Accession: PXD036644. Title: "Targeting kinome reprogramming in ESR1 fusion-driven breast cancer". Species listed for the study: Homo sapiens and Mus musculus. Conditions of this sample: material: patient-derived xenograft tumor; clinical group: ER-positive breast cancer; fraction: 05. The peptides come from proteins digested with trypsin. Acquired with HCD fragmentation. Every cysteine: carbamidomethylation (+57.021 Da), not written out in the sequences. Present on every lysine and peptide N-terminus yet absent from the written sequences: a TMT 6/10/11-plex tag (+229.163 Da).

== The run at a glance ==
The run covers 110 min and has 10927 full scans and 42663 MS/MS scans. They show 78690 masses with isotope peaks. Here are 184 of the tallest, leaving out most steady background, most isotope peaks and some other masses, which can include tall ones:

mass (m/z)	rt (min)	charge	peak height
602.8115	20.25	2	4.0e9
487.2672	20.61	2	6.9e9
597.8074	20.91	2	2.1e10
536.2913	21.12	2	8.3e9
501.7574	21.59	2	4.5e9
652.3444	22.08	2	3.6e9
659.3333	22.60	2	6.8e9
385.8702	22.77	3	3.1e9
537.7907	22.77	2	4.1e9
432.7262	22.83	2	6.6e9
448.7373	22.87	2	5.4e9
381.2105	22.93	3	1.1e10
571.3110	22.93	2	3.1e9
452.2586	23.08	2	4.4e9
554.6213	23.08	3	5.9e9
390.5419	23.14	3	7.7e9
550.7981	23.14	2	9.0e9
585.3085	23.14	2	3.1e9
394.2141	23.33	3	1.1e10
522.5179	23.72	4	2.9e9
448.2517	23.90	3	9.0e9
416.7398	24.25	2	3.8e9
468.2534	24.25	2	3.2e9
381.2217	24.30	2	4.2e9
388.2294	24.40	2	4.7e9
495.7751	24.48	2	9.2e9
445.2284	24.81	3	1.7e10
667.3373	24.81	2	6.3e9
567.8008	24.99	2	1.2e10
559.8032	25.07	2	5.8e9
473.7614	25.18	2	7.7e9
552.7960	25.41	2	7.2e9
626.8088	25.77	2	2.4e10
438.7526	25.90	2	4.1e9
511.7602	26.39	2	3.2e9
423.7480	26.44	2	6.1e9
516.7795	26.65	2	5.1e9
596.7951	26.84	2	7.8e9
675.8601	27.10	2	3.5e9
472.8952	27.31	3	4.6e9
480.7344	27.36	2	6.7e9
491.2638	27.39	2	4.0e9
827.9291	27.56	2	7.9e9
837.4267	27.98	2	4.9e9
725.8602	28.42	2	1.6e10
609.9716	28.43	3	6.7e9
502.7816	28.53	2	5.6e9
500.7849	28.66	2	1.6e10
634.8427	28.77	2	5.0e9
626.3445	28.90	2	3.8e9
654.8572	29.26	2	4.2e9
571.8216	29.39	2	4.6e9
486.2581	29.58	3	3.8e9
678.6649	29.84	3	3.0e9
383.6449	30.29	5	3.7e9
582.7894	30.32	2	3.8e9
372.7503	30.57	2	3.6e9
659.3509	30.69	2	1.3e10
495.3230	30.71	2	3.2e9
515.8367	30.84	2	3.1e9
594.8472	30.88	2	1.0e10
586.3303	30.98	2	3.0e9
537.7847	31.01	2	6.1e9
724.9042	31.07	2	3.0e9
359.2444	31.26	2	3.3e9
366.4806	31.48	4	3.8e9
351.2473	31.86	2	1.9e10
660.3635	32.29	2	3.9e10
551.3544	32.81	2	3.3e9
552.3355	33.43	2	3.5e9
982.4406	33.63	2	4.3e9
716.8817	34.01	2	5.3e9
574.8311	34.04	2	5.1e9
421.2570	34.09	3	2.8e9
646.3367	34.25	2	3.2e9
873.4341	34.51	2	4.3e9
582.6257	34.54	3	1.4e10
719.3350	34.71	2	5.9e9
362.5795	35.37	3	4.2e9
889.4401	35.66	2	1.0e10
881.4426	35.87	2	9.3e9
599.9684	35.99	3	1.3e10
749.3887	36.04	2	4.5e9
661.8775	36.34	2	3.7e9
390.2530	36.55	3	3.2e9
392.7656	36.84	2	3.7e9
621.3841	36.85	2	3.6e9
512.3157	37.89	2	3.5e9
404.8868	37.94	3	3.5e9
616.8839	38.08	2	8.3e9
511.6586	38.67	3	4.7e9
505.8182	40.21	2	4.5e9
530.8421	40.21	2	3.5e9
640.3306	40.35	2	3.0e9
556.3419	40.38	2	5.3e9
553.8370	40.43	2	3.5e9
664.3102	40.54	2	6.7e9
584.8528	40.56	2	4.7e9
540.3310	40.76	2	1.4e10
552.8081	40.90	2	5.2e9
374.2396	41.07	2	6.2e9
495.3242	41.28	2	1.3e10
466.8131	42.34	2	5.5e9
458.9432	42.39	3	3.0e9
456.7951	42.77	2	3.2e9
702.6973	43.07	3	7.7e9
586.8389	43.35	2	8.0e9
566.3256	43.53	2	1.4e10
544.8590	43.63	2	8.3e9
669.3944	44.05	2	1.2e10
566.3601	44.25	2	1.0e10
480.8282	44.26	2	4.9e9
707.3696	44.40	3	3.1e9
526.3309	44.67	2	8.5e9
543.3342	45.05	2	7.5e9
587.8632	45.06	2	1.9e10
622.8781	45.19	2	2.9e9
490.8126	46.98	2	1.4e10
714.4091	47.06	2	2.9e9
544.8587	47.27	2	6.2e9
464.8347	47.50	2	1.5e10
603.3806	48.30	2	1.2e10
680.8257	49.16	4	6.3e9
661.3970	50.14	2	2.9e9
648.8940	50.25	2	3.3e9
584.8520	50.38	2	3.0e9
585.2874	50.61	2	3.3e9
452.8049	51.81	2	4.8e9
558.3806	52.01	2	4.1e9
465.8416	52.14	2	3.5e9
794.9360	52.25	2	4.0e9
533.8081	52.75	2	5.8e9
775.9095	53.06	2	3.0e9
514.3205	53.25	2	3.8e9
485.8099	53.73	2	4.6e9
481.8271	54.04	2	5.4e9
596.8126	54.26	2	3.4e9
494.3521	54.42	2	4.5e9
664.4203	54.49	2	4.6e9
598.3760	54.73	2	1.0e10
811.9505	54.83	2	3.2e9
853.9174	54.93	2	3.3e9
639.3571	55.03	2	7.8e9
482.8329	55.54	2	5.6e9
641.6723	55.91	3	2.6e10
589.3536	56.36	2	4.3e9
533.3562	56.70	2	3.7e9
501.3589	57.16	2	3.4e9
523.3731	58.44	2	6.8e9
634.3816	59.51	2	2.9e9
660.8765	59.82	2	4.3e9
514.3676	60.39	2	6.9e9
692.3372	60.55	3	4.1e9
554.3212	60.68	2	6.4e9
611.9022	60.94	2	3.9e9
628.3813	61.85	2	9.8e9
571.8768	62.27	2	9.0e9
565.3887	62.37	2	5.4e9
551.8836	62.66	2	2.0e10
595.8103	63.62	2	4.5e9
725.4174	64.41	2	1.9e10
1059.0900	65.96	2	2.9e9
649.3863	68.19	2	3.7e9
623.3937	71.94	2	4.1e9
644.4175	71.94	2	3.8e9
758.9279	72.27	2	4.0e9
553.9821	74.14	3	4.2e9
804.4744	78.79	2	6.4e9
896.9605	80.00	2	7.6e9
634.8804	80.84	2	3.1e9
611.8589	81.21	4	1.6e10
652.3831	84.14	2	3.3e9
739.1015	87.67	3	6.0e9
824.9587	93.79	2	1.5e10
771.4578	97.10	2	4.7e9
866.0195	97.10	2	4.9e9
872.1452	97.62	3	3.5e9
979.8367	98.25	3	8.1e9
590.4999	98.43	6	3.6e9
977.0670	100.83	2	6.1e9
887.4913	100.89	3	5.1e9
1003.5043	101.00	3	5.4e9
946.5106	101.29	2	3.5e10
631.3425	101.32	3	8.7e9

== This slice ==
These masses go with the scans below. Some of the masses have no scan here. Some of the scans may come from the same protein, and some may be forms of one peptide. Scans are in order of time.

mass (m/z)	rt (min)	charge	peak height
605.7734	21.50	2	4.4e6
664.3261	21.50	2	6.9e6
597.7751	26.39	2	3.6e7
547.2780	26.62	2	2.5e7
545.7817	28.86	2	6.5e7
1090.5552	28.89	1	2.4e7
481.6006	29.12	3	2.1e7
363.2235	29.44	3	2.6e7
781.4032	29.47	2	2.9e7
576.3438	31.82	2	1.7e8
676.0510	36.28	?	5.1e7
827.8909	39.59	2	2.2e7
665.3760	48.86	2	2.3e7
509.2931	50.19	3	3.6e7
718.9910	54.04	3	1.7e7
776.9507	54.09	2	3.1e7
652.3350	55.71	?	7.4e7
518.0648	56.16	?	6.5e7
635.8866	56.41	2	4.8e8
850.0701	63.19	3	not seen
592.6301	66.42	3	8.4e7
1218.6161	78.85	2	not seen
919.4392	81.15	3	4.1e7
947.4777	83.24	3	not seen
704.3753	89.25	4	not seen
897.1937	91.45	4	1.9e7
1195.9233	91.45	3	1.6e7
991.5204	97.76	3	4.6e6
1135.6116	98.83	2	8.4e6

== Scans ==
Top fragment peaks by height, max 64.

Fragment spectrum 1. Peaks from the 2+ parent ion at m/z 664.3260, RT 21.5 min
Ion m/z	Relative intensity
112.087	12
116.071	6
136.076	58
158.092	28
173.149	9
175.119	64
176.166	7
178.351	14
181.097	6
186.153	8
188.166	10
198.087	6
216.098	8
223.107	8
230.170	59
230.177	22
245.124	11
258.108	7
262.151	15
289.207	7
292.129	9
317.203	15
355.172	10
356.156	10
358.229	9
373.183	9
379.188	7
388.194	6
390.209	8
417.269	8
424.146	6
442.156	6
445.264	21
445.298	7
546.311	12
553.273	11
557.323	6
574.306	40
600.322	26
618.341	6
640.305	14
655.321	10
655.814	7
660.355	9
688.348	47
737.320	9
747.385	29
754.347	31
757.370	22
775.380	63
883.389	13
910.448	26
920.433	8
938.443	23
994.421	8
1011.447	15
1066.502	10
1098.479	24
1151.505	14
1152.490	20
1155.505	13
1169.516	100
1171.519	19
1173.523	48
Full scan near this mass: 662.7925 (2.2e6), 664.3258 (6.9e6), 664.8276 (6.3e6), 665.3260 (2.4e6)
Ranked matches:
#1 SQENSYQSR (prob. 0.99)
Source protein: Laminin subunit gamma-2 (LAMC2, Q13753)
Assignments:
112.087 Imm-R-NH3
136.076 Imm-Y
158.092 y1-NH3
175.119 y1
198.087 internal QS-H2O
216.098 internal QS
230.170 tag ion
245.124 y2-NH3
258.108 internal QE
262.151 y2
289.207 a1
292.129 internal YQ
317.203 b1
373.183 y3-NH3
390.209 y3
417.269 a2
445.264 b2
546.311 a3
553.273 y4
574.306 b3
640.305 y5
655.321 prec-H2O 2+
655.814 prec-NH3 2+
660.355 a4
688.348 b4
737.320 y6-NH3
747.385 a5
754.347 y6
757.370 b5-H2O
775.380 b5
883.389 y7
910.448 a6
920.433 b6-H2O
938.443 b6
994.421 y8-NH3
1011.447 y8
1066.502 b7

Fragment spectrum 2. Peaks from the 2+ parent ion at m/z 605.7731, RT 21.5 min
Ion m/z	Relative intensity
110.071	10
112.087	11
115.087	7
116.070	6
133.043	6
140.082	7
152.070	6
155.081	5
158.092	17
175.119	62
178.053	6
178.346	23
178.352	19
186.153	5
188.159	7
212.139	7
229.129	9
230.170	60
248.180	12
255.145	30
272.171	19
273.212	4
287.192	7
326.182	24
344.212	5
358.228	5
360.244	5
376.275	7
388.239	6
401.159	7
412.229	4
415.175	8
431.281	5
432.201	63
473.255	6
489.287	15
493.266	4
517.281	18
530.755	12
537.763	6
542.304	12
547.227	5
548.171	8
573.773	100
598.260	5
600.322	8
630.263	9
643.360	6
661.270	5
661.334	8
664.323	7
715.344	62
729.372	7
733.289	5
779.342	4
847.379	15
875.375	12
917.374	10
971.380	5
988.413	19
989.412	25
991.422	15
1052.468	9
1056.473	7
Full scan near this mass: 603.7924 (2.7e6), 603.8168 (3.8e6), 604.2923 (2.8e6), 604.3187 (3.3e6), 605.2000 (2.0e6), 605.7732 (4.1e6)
Ranked matches:
#1 GTEM[+15.9949]DCPR (prob. 0.99)
Source protein: Receptor-interacting serine/threonine-protein kinase 3 (Ripk3, Q9QZL0, Mus musculus)
Assignments:
112.087 Imm-R-NH3
133.043 Imm-C(cam)
158.092 y1-NH3
175.119 y1
230.170 tag ion
255.145 y2-NH3
272.171 y2
287.192 b1
360.244 a2
388.239 b2
415.175 y3-NH3
432.201 y3
489.287 a3
517.281 b3
547.227 y4
573.773 prec-CH4SO 2+
600.322 b4-CH4SO
630.263 y5-CH4SO
715.344 b5-CH4SO
779.342 b5
875.375 b6-CH4SO

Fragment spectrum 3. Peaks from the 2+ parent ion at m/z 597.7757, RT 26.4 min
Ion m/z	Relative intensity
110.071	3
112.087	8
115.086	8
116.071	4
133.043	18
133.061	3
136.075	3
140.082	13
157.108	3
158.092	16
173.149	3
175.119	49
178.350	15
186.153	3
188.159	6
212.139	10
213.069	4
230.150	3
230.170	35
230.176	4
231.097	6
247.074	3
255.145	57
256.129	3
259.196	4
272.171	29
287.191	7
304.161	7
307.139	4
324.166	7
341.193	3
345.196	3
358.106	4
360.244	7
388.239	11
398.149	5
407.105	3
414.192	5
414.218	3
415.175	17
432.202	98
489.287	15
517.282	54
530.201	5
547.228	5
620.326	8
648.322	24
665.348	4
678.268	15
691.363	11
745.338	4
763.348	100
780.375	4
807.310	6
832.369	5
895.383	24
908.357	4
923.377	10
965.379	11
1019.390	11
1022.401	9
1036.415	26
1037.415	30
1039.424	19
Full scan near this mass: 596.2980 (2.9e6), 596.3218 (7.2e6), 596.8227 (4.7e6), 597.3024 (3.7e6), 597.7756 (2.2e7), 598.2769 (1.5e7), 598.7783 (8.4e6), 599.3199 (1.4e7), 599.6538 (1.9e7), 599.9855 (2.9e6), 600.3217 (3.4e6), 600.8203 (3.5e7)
Against scan 2, this peptide measures about 15.99 Da lighter. Recurring here: scan 2's b1, b2, b3, y1, y2, y3 and y4. Shifted by that mass: that scan's b5 to 763.348.
Ranked matches:
#1 GTEMDCPR (prob. 0.99)
Source protein: Receptor-interacting serine/threonine-protein kinase 3 (Ripk3, Q9QZL0, Mus musculus)
Assignments:
112.087 Imm-R-NH3
133.043 Imm-C(cam)
157.108 y1-H2O
158.092 y1-NH3
175.119 y1
230.170 tag ion
231.097 internal TE
247.074 internal MD
255.145 y2-NH3
259.196 a1
272.171 y2
287.191 b1
360.244 a2
388.239 b2
407.105 internal MDC
414.192 y3-H2O
415.175 y3-NH3
432.202 y3
489.287 a3
517.282 b3
530.201 y4-NH3
547.228 y4
620.326 a4
648.322 b4
678.268 y5
745.338 b5-H2O
763.348 b5
807.310 y6
895.383 a6
908.357 y7
923.377 b6

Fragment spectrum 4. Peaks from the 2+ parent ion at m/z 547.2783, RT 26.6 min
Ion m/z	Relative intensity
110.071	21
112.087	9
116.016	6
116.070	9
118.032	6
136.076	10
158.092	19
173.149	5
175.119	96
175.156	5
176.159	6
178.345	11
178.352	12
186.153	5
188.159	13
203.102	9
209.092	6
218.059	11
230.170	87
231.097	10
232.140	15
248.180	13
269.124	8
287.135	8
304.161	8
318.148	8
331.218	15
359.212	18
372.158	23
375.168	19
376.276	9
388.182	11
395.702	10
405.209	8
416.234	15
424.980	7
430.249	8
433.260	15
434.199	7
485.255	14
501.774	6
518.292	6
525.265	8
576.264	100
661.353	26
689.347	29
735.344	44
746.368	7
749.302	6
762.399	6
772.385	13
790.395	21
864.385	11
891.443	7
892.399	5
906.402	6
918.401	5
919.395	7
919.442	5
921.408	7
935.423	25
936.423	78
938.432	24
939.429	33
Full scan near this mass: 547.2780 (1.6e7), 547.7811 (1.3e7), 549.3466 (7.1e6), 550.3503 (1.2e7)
Ranked matches:
#1 EGCITER (prob. 0.99)
Source protein: ATP-binding cassette sub-family C member 5 (ABCC5, O15440)
Assignments:
112.087 Imm-R-NH3
158.092 y1-NH3
175.119 y1
230.170 tag ion
287.135 y2-NH3
304.161 y2
331.218 a1
359.212 b1
375.168 internal CIT
388.182 y3-NH3
405.209 y3
416.234 b2
518.292 y4
576.264 b3
661.353 a4
689.347 b4
735.344 y6
762.399 a5
772.385 b5-H2O
790.395 b5
891.443 a6
919.442 b6

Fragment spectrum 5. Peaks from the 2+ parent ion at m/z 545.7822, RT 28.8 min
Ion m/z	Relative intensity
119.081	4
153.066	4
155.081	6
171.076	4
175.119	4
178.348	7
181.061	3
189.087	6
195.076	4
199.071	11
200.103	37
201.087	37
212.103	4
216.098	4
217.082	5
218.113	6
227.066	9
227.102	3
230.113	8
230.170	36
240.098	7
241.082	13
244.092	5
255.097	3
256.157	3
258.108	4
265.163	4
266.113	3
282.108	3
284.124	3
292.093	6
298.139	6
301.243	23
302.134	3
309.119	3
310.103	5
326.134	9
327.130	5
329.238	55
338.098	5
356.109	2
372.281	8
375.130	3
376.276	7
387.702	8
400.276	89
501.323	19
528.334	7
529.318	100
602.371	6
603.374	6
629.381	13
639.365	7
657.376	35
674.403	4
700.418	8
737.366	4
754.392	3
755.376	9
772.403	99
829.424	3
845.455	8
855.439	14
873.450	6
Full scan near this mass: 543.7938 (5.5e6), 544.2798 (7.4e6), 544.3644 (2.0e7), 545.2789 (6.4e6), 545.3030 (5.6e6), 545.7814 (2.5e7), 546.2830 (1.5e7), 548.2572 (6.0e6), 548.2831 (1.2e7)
Ranked matches:
#1 VAEQDTQA (prob. 0.98)
Source protein: DNA-3-methyladenine glycosylase (MPG, P29372)
Assignments:
189.087 internal DT-CO
199.071 internal DT-H2O
200.103 y2-H2O
201.087 y2-NH3
212.103 internal TQ-H2O
216.098 internal QD-CO
217.082 internal DT
218.113 y2
230.113 internal TQ
230.170 tag ion
240.098 internal EQ-H2O
244.092 internal QD
258.108 internal EQ
301.243 a1
302.134 y3-NH3
329.238 b1
372.281 a2
400.276 b2
501.323 a3
529.318 b3
629.381 a4
639.365 b4-H2O
657.376 b4
754.392 b5-H2O
755.376 b5-NH3
772.403 b5
845.455 a6
855.439 b6-H2O
873.450 b6

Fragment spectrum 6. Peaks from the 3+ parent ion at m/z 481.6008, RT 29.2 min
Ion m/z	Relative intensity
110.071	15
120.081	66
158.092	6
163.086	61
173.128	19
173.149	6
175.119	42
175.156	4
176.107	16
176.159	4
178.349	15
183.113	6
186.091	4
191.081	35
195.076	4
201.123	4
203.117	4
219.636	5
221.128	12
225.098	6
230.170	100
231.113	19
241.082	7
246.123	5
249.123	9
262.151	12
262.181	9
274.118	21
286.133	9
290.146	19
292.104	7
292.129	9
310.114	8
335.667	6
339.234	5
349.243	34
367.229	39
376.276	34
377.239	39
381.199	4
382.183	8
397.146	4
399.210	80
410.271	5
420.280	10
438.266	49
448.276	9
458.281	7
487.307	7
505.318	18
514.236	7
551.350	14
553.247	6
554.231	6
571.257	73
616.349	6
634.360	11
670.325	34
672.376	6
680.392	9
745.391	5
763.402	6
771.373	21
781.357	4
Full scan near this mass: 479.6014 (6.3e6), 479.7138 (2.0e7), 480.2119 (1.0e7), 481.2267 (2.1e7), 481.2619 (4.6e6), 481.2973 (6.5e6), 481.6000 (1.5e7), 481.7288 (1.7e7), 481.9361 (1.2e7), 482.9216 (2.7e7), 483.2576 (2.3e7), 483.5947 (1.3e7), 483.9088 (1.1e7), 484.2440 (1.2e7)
Ranked matches:
#1 HALEEEEK (prob. 0.90)
#2 HAIEEEEK (prob. 0.10)
The sequence fits with Ile and with Leu.
Source protein: DNA polymerase epsilon catalytic subunit A (POLE, Q07864)
Assignments for the leading candidate:
110.071 Imm-H
219.636 b2 2+
230.170 tag ion
339.234 a1
367.229 b1
376.276 y1
410.271 a2
438.266 b2
487.307 y2-H2O
505.318 y2
551.350 b3
616.349 y3-H2O
634.360 y3
680.392 b4
745.391 y4-H2O
763.402 y4

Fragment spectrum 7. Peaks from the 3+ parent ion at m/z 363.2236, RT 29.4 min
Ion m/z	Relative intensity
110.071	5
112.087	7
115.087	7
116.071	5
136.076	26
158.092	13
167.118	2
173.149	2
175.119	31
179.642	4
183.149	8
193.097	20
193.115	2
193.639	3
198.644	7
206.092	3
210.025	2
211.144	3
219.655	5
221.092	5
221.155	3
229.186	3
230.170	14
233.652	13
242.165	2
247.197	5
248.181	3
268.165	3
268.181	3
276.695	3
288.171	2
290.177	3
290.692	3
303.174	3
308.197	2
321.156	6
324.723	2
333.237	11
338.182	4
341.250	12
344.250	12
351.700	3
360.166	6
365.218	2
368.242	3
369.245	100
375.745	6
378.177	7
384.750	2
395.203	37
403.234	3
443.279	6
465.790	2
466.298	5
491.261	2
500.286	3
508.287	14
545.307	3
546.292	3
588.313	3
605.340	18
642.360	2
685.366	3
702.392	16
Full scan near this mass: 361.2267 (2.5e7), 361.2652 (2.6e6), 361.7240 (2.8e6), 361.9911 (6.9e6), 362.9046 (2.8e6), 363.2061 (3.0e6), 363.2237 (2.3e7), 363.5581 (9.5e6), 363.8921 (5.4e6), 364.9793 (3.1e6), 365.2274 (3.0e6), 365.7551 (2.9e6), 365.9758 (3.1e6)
Ranked matches:
#1 RPPIGYR (prob. 0.99)
Source protein: Receptor expression-enhancing protein 4 (REEP4, Q9H6H4)
Assignments:
112.087 Imm-R-NH3
136.076 Imm-Y
158.092 y1-NH3
175.119 y1
183.149 internal PI-CO
193.097 internal GY-CO
193.639 b1 2+
211.144 internal PI
221.092 internal GY
230.170 tag ion
233.652 b2-NH3 2+
242.165 b2 2+
268.165 internal PIG
290.692 b3 2+
303.174 y5 2+
308.197 internal PPI
321.156 y2-NH3
338.182 y2
351.700 y6 2+
365.218 internal PPIG
375.745 b5 2+
378.177 y3-NH3
395.203 y3
466.298 b2-NH3
491.261 y4-NH3
508.287 y4
588.313 y5-NH3
605.340 y5
685.366 y6-NH3
702.392 y6

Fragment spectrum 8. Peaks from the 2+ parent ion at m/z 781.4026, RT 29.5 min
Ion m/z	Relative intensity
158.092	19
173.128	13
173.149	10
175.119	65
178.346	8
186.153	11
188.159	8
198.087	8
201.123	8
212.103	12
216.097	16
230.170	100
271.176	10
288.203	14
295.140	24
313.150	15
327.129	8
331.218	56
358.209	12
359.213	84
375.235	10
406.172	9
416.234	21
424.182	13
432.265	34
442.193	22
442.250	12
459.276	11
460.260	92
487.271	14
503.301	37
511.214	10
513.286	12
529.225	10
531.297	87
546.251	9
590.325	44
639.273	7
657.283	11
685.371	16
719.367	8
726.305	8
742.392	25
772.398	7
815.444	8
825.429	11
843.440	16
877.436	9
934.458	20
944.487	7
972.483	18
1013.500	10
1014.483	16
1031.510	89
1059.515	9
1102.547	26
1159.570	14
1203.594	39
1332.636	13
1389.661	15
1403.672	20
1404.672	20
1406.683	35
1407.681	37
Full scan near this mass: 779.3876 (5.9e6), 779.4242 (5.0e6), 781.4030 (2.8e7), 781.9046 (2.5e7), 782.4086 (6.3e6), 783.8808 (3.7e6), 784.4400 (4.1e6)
Ranked matches:
#1 ETAPGGTESQSLR (prob. 0.99)
Source protein: Rho GTPase-activating protein 18 (ARHGAP18, Q8N392)
Assignments:
158.092 y1-NH3
173.128 internal SL-CO
175.119 y1
198.087 internal SQ-H2O
201.123 internal SL
212.103 internal PGG
216.097 internal SQ
230.170 tag ion
271.176 y2-NH3
288.203 y2
313.150 internal PGGT
331.218 a1
358.209 y3-NH3
359.213 b1
375.235 y3
432.265 a2
442.193 internal PGGTE
442.250 b2-H2O
460.260 b2
513.286 b3-H2O
529.225 internal PGGTES
531.297 b3
590.325 y5
685.371 b5
719.367 y6
742.392 b6
772.398 prec-H2O 2+
815.444 a7
825.429 b7-H2O
843.440 b7
877.436 y8
934.458 y9
944.487 a8
972.483 b8
1013.500 y10-H2O
1014.483 y10-NH3
1031.510 y10
1059.515 b9
1102.547 y11
1203.594 y12

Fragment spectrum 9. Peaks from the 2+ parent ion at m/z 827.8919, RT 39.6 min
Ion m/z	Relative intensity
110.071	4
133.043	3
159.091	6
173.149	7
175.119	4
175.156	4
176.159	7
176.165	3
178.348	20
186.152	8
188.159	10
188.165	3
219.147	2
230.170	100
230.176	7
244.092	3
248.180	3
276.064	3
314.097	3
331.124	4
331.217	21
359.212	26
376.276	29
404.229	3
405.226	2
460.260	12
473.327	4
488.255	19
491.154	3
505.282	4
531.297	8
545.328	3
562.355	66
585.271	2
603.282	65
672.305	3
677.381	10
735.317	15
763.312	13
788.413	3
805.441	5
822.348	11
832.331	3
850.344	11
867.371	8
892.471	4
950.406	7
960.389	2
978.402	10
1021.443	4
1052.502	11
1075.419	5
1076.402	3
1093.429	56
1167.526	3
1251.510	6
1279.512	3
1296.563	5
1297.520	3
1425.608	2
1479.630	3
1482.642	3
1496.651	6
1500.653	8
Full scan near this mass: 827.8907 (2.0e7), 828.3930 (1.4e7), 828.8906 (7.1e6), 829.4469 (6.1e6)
Ranked matches:
#1 EEDCSQDWK (prob. 0.99)
Source protein: Large subunit GTPase 1 homolog (LSG1, Q9H089)
Assignments:
133.043 Imm-C(cam)
159.091 Imm-W
230.170 tag ion
244.092 internal QD
276.064 internal DC
331.124 internal SQD
331.217 a1
359.212 b1
376.276 y1
460.260 a2
488.255 b2
491.154 internal DCSQ
545.328 y2-NH3
562.355 y2
585.271 b3-H2O
603.282 b3
677.381 y3
735.317 a4
763.312 b4
788.413 y4-NH3
805.441 y4
822.348 a5
832.331 b5-H2O
850.344 b5
892.471 y5
950.406 a6
960.389 b6-H2O
978.402 b6
1052.502 y6
1075.419 b7-H2O
1076.402 b7-NH3
1093.429 b7
1167.526 y7
1251.510 a8
1279.512 b8
1296.563 y8

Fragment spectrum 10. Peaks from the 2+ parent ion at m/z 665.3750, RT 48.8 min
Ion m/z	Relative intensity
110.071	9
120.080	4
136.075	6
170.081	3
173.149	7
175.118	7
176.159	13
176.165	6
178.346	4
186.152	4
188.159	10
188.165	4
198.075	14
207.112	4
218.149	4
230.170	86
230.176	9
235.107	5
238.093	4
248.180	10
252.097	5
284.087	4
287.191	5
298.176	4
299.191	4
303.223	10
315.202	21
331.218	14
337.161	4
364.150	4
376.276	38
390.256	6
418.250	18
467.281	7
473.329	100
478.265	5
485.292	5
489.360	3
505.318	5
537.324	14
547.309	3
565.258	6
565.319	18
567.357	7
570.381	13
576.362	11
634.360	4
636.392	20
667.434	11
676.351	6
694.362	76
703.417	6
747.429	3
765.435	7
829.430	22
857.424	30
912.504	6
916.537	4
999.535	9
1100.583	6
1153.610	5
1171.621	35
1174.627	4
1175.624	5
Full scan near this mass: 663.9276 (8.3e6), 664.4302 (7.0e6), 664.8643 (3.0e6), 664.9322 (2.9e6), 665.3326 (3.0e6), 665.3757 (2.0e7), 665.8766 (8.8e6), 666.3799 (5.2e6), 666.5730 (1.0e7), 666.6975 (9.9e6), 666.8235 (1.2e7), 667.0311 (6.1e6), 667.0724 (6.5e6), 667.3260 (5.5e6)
Ranked matches:
#1 TSFEYPK (prob. 0.99)
Source protein: Beta-2-glycoprotein 1 (Apoh, Q01339, Mus musculus)
Assignments:
120.080 Imm-F
136.075 Imm-Y
207.112 internal SF-CO
230.170 tag ion
235.107 internal SF
303.223 a1
331.218 b1
364.150 internal SFE
376.276 y1
390.256 a2
418.250 b2
473.329 y2
537.324 a3
547.309 b3-H2O
565.319 b3
636.392 y3
676.351 b4-H2O
694.362 b4
747.429 y4-H2O
765.435 y4
829.430 a5
857.424 b5
912.504 y5
999.535 y6

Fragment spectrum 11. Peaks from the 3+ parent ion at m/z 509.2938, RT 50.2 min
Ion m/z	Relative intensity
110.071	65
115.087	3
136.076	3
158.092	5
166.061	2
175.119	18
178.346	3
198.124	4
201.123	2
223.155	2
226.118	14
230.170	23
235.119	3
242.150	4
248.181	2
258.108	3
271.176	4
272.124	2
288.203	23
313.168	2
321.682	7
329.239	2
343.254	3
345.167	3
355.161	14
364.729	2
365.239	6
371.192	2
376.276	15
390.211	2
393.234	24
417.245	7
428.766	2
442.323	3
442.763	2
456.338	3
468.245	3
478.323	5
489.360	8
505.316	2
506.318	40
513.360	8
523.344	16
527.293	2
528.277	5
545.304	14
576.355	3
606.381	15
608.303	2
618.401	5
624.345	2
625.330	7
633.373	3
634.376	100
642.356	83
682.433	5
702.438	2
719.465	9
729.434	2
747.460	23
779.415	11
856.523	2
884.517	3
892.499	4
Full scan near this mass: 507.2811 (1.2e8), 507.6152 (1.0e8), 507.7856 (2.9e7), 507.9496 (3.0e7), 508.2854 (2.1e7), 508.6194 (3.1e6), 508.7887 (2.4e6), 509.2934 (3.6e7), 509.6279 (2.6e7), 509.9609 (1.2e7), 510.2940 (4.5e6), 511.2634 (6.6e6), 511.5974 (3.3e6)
Ranked matches:
#1 YLQIHPQELR (prob. 0.99)
Source protein: DNA damage-binding protein 1 (DDB1, Q16531)
Assignments:
110.071 Imm-H
136.076 Imm-Y
158.092 y1-NH3
175.119 y1
198.124 internal PQ-CO
226.118 internal PQ
230.170 tag ion
235.119 internal HP
242.150 internal LQ
258.108 internal QE
271.176 y2-NH3
288.203 y2
313.168 y5-NH3 2+
321.682 y5 2+
355.161 internal PQE
365.239 a1
371.192 internal QEL
390.211 y6 2+
393.234 b1
417.245 y3
442.763 b5 2+
468.245 internal PQEL
478.323 a2
506.318 b2
527.293 y4-H2O
528.277 y4-NH3
545.304 y4
606.381 a3
624.345 y5-H2O
625.330 y5-NH3
634.376 b3
642.356 y5
719.465 a4
747.460 b4
779.415 y6
856.523 a5
884.517 b5
892.499 y7

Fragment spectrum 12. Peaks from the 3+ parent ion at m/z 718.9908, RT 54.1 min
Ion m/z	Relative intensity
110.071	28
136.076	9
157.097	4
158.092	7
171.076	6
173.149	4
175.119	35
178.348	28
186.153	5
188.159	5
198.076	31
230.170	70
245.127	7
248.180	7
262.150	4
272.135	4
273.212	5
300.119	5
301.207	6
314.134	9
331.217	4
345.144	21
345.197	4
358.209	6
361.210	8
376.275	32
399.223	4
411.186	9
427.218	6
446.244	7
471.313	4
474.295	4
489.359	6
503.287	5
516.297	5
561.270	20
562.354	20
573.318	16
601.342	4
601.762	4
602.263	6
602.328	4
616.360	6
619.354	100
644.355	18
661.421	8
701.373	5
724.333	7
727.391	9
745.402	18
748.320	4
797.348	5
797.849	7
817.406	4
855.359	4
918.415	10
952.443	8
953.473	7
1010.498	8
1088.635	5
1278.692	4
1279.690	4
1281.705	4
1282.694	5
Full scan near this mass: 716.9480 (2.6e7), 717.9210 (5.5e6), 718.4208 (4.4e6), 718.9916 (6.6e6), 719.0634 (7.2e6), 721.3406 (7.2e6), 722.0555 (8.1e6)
Ranked matches: none found

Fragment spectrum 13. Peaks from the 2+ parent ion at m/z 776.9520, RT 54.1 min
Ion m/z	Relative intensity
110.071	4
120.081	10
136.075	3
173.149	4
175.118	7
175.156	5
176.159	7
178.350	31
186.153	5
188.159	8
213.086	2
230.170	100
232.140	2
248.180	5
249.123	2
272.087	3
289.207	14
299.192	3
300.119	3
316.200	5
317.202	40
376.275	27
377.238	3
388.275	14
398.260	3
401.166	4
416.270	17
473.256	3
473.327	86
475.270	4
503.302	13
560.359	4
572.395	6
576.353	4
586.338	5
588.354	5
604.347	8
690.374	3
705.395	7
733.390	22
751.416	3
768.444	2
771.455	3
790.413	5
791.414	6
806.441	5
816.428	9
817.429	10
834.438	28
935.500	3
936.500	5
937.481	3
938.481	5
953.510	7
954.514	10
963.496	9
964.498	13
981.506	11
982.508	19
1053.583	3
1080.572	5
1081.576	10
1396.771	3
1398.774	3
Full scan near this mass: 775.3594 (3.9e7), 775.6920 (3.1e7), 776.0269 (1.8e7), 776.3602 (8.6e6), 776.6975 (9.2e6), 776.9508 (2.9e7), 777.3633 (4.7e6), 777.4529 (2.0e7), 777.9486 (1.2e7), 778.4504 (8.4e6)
Ranked matches:
#1 SVSTETFVPK (prob. 0.99)
Source protein: Required for meiotic nuclear division protein 1 homolog (RMND1, Q9NWS8)
Assignments:
120.081 Imm-F
230.170 tag ion
249.123 internal TF
289.207 a1
317.202 b1
376.275 y1
388.275 a2
398.260 b2-H2O
416.270 b2
473.327 y2
503.302 b3
572.395 y3
576.353 a4
586.338 b4-H2O
604.347 b4
705.395 a5
733.390 b5
768.444 prec-NH3 2+
806.441 a6
816.428 b6-H2O
834.438 b6
953.510 a7
963.496 b7-H2O
981.506 b7
1080.572 b8

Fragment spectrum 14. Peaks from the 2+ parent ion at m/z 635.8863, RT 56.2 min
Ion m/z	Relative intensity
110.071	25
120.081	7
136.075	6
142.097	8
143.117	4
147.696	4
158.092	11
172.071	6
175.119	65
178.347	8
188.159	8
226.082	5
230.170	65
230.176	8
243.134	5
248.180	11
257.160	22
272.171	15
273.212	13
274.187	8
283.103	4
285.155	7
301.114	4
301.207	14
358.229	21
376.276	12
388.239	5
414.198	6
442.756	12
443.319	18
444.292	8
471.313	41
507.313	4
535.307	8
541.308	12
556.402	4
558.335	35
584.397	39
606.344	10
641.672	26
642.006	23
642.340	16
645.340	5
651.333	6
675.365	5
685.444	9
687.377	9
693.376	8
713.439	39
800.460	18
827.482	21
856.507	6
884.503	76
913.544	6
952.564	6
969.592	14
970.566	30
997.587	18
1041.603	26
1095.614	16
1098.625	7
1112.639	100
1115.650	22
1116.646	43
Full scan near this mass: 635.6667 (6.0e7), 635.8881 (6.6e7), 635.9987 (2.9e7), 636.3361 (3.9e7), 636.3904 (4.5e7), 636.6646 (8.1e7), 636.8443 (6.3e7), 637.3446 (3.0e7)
Ranked matches:
#1 AGILENGIVR (prob. 0.99)
Source protein: Beta-2-glycoprotein 1 (Apoh, Q01339, Mus musculus)
Assignments:
158.092 y1-NH3
172.071 internal NG
175.119 y1
230.170 tag ion
243.134 internal LE
257.160 y2-NH3
273.212 a1
274.187 y2
283.103 internal ENG-H2O
285.155 internal NGI
301.114 internal ENG
301.207 b1
358.229 b2
414.198 internal LENG
443.319 a3
444.292 y4
471.313 b3
541.308 y5-NH3
556.402 a4
558.335 y5
584.397 b4
685.444 a5
687.377 y6
713.439 b5
800.460 y7
827.482 b6
856.507 a7
884.503 b7
913.544 y8
952.564 y9-H2O
969.592 a8
970.566 y9
997.587 b8

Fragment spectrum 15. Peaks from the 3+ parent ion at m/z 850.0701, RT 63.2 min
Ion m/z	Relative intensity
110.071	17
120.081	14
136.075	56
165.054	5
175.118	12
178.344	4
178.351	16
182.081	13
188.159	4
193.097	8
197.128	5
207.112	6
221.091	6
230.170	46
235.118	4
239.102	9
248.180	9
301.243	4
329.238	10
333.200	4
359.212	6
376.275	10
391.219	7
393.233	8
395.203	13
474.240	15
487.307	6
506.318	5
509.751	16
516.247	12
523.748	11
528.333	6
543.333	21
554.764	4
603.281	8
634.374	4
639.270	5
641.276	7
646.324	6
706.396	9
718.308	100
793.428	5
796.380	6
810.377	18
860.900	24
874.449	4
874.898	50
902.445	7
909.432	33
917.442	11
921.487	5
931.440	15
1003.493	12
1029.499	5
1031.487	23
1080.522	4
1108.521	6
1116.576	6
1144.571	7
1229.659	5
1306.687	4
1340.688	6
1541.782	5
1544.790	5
Ranked matches:
#1 EDEDPHRPPTSEELLTAYGY (prob. 0.99)
Source protein: Large subunit GTPase 1 homolog (LSG1, Q9H089)
Assignments:
110.071 Imm-H
136.075 Imm-Y
182.081 y1
221.091 y2-H2O
230.170 tag ion
235.118 internal PH
239.102 y2
359.212 b1
391.219 internal PHR
474.240 b2
554.764 b7 2+
603.281 b3
641.276 internal PPTSEE
718.308 b4
810.377 b12 2+
874.898 b13 2+
931.440 b14 2+
1029.499 b16-H2O 2+
1080.522 a7
1108.521 b7

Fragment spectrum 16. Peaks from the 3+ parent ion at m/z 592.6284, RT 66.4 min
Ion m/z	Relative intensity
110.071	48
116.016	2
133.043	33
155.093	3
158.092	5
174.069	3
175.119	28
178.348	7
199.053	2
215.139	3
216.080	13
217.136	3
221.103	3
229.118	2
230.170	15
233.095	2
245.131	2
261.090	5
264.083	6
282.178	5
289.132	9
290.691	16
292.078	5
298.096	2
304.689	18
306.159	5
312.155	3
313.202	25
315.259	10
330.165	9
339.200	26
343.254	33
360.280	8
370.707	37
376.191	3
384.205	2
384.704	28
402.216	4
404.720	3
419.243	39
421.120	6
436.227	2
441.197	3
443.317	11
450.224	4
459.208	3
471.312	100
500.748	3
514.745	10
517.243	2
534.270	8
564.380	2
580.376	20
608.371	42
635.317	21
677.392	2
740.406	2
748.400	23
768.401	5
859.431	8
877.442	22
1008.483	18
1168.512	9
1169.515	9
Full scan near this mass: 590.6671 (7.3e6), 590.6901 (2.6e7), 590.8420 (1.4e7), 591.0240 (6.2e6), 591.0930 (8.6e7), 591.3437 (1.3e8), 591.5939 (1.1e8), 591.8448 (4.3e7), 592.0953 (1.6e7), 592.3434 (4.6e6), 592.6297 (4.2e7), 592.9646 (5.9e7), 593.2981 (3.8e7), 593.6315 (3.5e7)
Ranked matches:
#1 LQHCMELTDLMR (prob. 0.99)
Source protein: Required for meiotic nuclear division protein 1 homolog (RMND1, Q9NWS8)
Assignments:
110.071 Imm-H
133.043 Imm-C(cam)
158.092 y1-NH3
175.119 y1
215.139 internal LT
217.136 internal LM-CO
229.118 internal DL
230.170 tag ion
233.095 internal ME-CO
245.131 internal LM
261.090 internal ME
264.083 internal CM-CO
289.132 y2-NH3
292.078 internal CM
298.096 internal HC
304.689 b3 2+
306.159 y2
312.155 internal LTD-H2O
315.259 a1
330.165 internal LTD
343.254 b1
376.191 b4-NH3 2+
384.704 b4 2+
402.216 y3-NH3
419.243 y3
421.120 internal CME
443.317 a2
450.224 b5 2+
459.208 internal ELTD
471.312 b2
514.745 b6 2+
517.243 y4-NH3
534.270 y4
580.376 a3
608.371 b3
635.317 y5
740.406 a4
748.400 y6
768.401 b4
859.431 y7-H2O
877.442 y7
1008.483 y8
1168.512 y9
1169.515 y9 iso1

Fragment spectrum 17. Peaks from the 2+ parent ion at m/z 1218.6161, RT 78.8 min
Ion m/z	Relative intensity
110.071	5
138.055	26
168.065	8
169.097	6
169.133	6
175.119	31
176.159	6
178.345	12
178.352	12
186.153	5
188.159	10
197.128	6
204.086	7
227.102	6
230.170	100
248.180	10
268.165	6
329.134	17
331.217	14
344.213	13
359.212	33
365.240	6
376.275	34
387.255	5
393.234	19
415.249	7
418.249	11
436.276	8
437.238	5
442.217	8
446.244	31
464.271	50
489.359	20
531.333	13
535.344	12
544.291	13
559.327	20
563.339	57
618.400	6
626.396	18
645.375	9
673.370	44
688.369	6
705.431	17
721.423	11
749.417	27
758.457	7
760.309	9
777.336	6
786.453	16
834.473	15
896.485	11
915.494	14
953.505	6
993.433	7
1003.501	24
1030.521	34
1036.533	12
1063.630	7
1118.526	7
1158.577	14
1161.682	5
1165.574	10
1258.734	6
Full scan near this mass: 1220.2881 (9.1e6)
Ranked matches:
#1 ESLNLEDQIESDESELK (prob. 0.99)
Source protein: Kinetochore protein Nuf2 (NUF2, Q9BZD4)
Assignments:
230.170 tag ion
331.217 a1
359.212 b1
376.275 y1
418.249 a2
446.244 b2
489.359 y2
531.333 a3
559.327 b3
618.400 y3
645.375 a4
673.370 b4
705.431 y4
758.457 a5
786.453 b5
834.473 y5
915.494 b6
1030.521 b7
1036.533 y7
1158.577 b8
1165.574 y8

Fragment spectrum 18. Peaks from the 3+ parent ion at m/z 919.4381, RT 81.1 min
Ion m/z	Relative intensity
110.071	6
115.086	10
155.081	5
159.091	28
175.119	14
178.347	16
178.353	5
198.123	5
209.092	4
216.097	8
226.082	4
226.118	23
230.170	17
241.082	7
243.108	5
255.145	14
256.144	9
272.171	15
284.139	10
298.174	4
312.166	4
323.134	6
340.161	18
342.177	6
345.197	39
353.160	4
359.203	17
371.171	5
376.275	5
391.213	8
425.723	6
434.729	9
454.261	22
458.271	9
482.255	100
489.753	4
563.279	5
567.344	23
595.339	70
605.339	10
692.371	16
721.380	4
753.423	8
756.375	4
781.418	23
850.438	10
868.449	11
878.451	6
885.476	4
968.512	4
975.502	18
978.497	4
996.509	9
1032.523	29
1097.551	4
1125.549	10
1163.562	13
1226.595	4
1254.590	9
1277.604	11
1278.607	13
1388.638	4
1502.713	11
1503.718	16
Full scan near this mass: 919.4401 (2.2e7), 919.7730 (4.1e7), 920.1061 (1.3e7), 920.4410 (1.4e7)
Ranked matches:
#1 DHIWSQEEPQNMGPWSFVSPR (prob. 0.99)
Source protein: 2-oxoadipate dehydrogenase complex component E1 (DHTKD1, Q96HY7)
Assignments:
110.071 Imm-H
155.081 internal GP
159.091 Imm-W
175.119 y1
198.123 internal PQ-CO
216.097 internal SQ
226.118 internal PQ
230.170 tag ion
243.108 internal QN
255.145 y2-NH3
256.144 internal PW-CO
272.171 y2
284.139 internal PW
298.174 b3 2+
340.161 internal PQN
342.177 y3-NH3
345.197 b1
353.160 internal PWS-H2O
359.203 y3
371.171 internal PWS
391.213 b4 2+
425.723 b5-H2O 2+
434.729 b5 2+
454.261 a2
458.271 y4
482.255 b2
489.753 b6-H2O 2+
563.279 b7 2+
567.344 a3
595.339 b3
605.339 y5
692.371 y6
753.423 a4
781.418 b4
850.438 b5-H2O
868.449 b5
878.451 y7
968.512 a6
975.502 y8
978.497 b6-H2O
996.509 b6
1032.523 y9
1097.551 a7
1125.549 b7
1163.562 y10
1226.595 a8
1254.590 b8
1277.604 y11
1278.607 y11 iso1
1388.638 y12-NH3
1502.713 y13
1503.718 y13 iso1

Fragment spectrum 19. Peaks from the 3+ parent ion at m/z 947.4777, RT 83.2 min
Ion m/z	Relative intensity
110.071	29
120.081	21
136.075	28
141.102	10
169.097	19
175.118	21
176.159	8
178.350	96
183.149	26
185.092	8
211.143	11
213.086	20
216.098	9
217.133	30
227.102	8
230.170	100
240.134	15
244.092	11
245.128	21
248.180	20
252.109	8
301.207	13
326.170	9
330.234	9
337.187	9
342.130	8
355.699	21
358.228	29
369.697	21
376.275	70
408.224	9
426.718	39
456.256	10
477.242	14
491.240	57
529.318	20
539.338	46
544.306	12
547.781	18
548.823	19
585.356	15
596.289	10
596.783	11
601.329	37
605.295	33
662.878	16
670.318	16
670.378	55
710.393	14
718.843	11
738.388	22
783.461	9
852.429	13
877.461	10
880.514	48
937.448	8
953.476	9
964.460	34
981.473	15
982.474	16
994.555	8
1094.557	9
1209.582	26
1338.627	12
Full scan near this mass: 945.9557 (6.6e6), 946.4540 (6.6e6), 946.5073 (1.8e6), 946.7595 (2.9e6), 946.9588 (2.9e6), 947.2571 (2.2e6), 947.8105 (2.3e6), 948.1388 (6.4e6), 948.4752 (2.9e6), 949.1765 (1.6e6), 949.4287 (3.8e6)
Ranked matches:
#1 QWGHNELDEPFYTNPIMYK (prob. 0.99)
Source protein: 2-oxoadipate dehydrogenase complex component E1 (DHTKD1, Q96HY7)
Assignments:
110.071 Imm-H
120.081 Imm-F
136.075 Imm-Y
183.149 internal PI-CO
211.143 internal PI
216.098 internal TN
217.133 internal PF-CO
227.102 internal EP
230.170 tag ion
244.092 internal NE
245.128 internal PF
252.109 internal HN
330.234 a1
342.130 internal DEP
358.228 b1
369.697 b4 2+
376.275 y1
426.718 b5 2+
491.240 b6 2+
539.338 y2
544.306 b2
547.781 b7 2+
596.289 b8-H2O 2+
596.783 b8-NH3 2+
601.329 b3
605.295 b8 2+
670.378 y3
710.393 a4
738.388 b4
783.461 y4
852.429 b5
880.514 y5
953.476 a6
981.473 b6
982.474 b6 iso1
994.555 y6
1094.557 b7
1209.582 b8
1338.627 b9

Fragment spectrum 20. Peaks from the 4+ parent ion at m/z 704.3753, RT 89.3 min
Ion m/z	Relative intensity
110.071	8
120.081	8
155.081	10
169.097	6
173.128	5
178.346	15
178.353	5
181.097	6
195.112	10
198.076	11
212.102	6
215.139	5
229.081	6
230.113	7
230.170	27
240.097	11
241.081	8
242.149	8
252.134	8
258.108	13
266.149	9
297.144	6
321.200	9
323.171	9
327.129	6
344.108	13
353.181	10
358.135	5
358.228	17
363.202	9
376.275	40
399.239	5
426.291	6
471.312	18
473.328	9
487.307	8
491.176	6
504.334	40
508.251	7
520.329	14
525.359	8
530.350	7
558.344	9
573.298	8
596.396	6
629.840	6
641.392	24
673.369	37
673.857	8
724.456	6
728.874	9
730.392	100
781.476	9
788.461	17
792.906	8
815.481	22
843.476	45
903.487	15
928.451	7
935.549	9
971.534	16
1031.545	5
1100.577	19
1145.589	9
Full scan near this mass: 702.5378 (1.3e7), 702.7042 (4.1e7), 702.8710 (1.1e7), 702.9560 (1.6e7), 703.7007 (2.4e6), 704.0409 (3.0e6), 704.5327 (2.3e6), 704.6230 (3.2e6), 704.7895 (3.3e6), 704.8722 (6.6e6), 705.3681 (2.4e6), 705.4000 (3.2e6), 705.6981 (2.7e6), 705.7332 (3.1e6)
Ranked matches:
#1 QLSDGIQELQQSLNQDFHQK (prob. 0.99)
Source protein: Kinetochore protein Nuf2 (NUF2, Q9BZD4)
Assignments:
110.071 Imm-H
120.081 Imm-F
230.113 internal QE-CO
230.170 tag ion
240.097 internal QE-H2O
242.149 internal IQ
258.108 internal QE
321.200 y3 2+
358.135 internal NQD
358.228 b1
376.275 y1
471.312 b2
487.307 y2-NH3
504.334 y2
530.350 a3
558.344 b3
573.298 y7 2+
629.840 y8 2+
641.392 y3
673.369 b4
728.874 y10-NH3 2+
730.392 b5
788.461 y4
792.906 y11-NH3 2+
815.481 a6
843.476 b6
903.487 y5
971.534 b7
1031.545 y6
1100.577 b8
1145.589 y7

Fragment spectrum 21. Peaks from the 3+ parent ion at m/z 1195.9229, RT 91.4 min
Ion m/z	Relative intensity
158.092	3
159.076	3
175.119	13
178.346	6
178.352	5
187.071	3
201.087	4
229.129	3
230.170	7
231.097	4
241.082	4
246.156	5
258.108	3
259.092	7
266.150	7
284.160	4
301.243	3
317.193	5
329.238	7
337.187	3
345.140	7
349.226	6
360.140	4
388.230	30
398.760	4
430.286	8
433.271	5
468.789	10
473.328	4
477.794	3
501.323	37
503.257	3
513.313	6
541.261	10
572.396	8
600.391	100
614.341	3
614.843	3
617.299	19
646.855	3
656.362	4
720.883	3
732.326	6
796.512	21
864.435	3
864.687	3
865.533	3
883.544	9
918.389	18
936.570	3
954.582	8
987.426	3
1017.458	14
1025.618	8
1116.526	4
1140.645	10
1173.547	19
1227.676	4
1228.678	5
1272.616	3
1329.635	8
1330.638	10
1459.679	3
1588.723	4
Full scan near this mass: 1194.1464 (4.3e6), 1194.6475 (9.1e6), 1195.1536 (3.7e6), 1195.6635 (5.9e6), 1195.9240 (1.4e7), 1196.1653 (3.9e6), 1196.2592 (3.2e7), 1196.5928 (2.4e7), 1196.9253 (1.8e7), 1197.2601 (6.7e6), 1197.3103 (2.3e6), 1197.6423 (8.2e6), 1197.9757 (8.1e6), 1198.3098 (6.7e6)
Ranked matches:
#1 VTAVPVSAADSTEELAEVEEGVGVVGEDNDAAAR (prob. 0.99)
Source protein: M-phase phosphoprotein 8 (MPHOSPH8, Q99549)
Assignments:
158.092 y1-NH3
159.076 internal SA
175.119 y1
187.071 internal AD
201.087 internal AE
229.129 y2-NH3
230.170 tag ion
231.097 internal TE
241.082 internal EE-H2O
246.156 y2
258.108 internal AAD
259.092 internal EE
266.150 internal PVS-H2O
284.160 internal PVS
301.243 a1
317.193 y3
329.238 b1
345.140 internal SAAD
360.140 internal TEE
388.230 y4
430.286 b2
473.328 a3
501.323 b3
503.257 y5
541.261 internal PVSAAD
572.396 a4
600.391 b4
617.299 y6
732.326 y7
796.512 b6
865.533 b7-H2O
883.544 b7
918.389 y9
936.570 b8-H2O
954.582 b8
1017.458 y10
1025.618 b9
1116.526 y11
1140.645 b10
1173.547 y12
1227.676 b11
1228.678 b11 iso1
1272.616 y13
1329.635 y14
1330.638 y14 iso1

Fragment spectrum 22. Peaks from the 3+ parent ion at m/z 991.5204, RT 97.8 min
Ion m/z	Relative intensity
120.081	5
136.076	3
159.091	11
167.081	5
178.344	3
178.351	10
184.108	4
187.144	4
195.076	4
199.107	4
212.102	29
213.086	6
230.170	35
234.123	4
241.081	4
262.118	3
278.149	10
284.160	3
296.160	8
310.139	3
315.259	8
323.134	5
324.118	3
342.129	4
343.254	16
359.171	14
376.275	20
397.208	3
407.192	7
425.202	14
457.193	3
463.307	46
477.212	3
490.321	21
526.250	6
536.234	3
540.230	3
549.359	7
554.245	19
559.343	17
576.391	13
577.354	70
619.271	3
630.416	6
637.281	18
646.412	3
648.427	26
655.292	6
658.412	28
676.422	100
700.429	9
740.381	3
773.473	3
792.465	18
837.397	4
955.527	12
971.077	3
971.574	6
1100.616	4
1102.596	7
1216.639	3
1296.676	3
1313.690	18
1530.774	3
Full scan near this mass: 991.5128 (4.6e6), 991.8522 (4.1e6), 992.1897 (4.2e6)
Ranked matches:
#1 IFSVPPTEETLSEPNFYDTISK (prob. 0.99)
Source protein: Small integral membrane protein 19 (SMIM19, Q96E16)
Assignments:
120.081 Imm-F
136.076 Imm-Y
184.108 internal PN-CO
199.107 internal PT
212.102 internal PN
230.170 tag ion
234.123 internal NF-CO
262.118 internal NF
278.149 internal PPT-H2O
284.160 internal SVP
296.160 internal PPT
315.259 a1
343.254 b1
359.171 internal PNF
376.275 y1
425.202 internal PPTE
457.193 internal PTEE
463.307 y2
490.321 b2
549.359 a3
554.245 internal PPTEE
559.343 b3-H2O
576.391 y3
577.354 b3
648.427 a4
655.292 internal PPTEET
658.412 b4-H2O
676.422 b4
773.473 b5
792.465 y5
955.527 y6
971.574 b7
1100.616 b8
1102.596 y7
1216.639 y8
1296.676 y9-NH3
1313.690 y9

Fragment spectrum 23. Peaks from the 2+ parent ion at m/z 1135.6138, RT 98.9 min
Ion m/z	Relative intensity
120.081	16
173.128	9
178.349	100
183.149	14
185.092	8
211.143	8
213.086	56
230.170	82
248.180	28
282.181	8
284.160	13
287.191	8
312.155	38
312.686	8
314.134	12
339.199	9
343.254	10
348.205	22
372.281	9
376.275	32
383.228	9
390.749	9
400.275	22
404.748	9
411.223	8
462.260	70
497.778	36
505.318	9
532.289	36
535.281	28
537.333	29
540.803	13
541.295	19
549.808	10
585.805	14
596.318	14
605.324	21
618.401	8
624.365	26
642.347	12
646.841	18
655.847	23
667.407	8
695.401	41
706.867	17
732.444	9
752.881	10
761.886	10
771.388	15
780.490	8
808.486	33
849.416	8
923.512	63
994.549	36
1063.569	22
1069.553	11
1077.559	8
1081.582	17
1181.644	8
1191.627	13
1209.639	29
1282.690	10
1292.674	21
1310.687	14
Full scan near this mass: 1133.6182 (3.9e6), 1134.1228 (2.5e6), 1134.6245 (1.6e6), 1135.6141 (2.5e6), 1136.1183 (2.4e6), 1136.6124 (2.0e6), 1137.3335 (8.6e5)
Ranked matches:
#1 GIHSAIDASQTPDVVFASIL (prob. 0.99)
Source protein: Adenylate kinase 2, mitochondrial (AK2, P54819)
Assignments:
120.081 Imm-F
230.170 tag ion
287.191 b1
312.155 internal PDV
314.134 internal TPD
372.281 a2
400.275 b2
411.223 internal PDVV
537.333 b3
596.318 b10-H2O 2+
605.324 b10 2+
624.365 b4
646.841 b11-H2O 2+
655.847 b11 2+
667.407 a5
695.401 b5
752.881 b13-H2O 2+
761.886 b13 2+
780.490 a6
808.486 b6
923.512 b7
994.549 b8
1063.569 b9-H2O
1081.582 b9
1181.644 a10
1191.627 b10-H2O
1209.639 b10
1282.690 a11
1292.674 b11-H2O
1310.687 b11

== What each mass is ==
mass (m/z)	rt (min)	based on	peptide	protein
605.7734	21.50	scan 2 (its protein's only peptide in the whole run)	GTEM[+15.9949]DCPR	Ripk3 (rests on one peptide)
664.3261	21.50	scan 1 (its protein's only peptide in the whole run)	SQENSYQSR	LAMC2 (rests on one peptide)
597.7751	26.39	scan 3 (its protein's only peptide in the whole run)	GTEMDCPR	Ripk3 (rests on one peptide)
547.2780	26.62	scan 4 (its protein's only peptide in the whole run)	EGCITER	ABCC5 (rests on one peptide)
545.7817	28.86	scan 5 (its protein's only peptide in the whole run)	VAEQDTQA	MPG (rests on one peptide)
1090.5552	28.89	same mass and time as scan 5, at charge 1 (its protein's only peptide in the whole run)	VAEQDTQA	MPG (rests on one peptide)
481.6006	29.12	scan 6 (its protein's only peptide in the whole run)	HALEEEEK	POLE (rests on one peptide)
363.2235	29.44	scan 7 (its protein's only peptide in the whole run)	RPPIGYR	REEP4 (rests on one peptide)
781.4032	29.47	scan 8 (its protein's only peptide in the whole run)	ETAPGGTESQSLR	ARHGAP18 (rests on one peptide)
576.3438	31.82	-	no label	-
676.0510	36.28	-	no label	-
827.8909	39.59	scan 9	EEDCSQDWK	LSG1
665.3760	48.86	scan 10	TSFEYPK	Apoh
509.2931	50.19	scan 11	YLQIHPQELR	DDB1
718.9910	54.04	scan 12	no label	-
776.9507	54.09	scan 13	SVSTETFVPK	RMND1
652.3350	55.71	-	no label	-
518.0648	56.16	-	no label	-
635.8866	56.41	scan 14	AGILENGIVR	Apoh
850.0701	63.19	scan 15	EDEDPHRPPTSEELLTAYGY	LSG1
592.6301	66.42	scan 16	LQHCMELTDLMR	RMND1
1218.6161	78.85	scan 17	ESLNLEDQIESDESELK	NUF2
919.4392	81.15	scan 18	DHIWSQEEPQNMGPWSFVSPR	DHTKD1
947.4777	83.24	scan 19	QWGHNELDEPFYTNPIMYK	DHTKD1
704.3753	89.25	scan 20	QLSDGIQELQQSLNQDFHQK	NUF2
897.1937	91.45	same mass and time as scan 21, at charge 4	VTAVPVSAADSTEELAEVEEGVGVVGEDNDAAAR	MPHOSPH8
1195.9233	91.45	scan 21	VTAVPVSAADSTEELAEVEEGVGVVGEDNDAAAR	MPHOSPH8
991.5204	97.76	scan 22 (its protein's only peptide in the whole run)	IFSVPPTEETLSEPNFYDTISK	SMIM19 (rests on one peptide)
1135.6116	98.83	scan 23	GIHSAIDASQTPDVVFASIL	AK2

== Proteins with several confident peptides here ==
- Scans 9 and 15: 2 peptides of Large subunit GTPase 1 homolog (LSG1, Q9H089). These scans cover residues 329-337 and 496-515 of its 658 residues.
- Scans 10 and 14: 2 peptides of Beta-2-glycoprotein 1 (Apoh, Q01339, Mus musculus). These scans cover residues 87-96 and 98-104 of its 345 residues.
- Scans 13 and 16: 2 peptides of Required for meiotic nuclear division protein 1 homolog (RMND1, Q9NWS8). These scans cover residues 129-138 and 406-417 of its 449 residues.
- Scans 17 and 20: 2 peptides of Kinetochore protein Nuf2 (NUF2, Q9BZD4). These scans cover residues 182-201 and 316-332 of its 464 residues.
- Scans 18 and 19: 2 peptides of 2-oxoadipate dehydrogenase complex component E1 (DHTKD1, Q96HY7). These scans cover residues 432-450 and 858-878 of its 919 residues.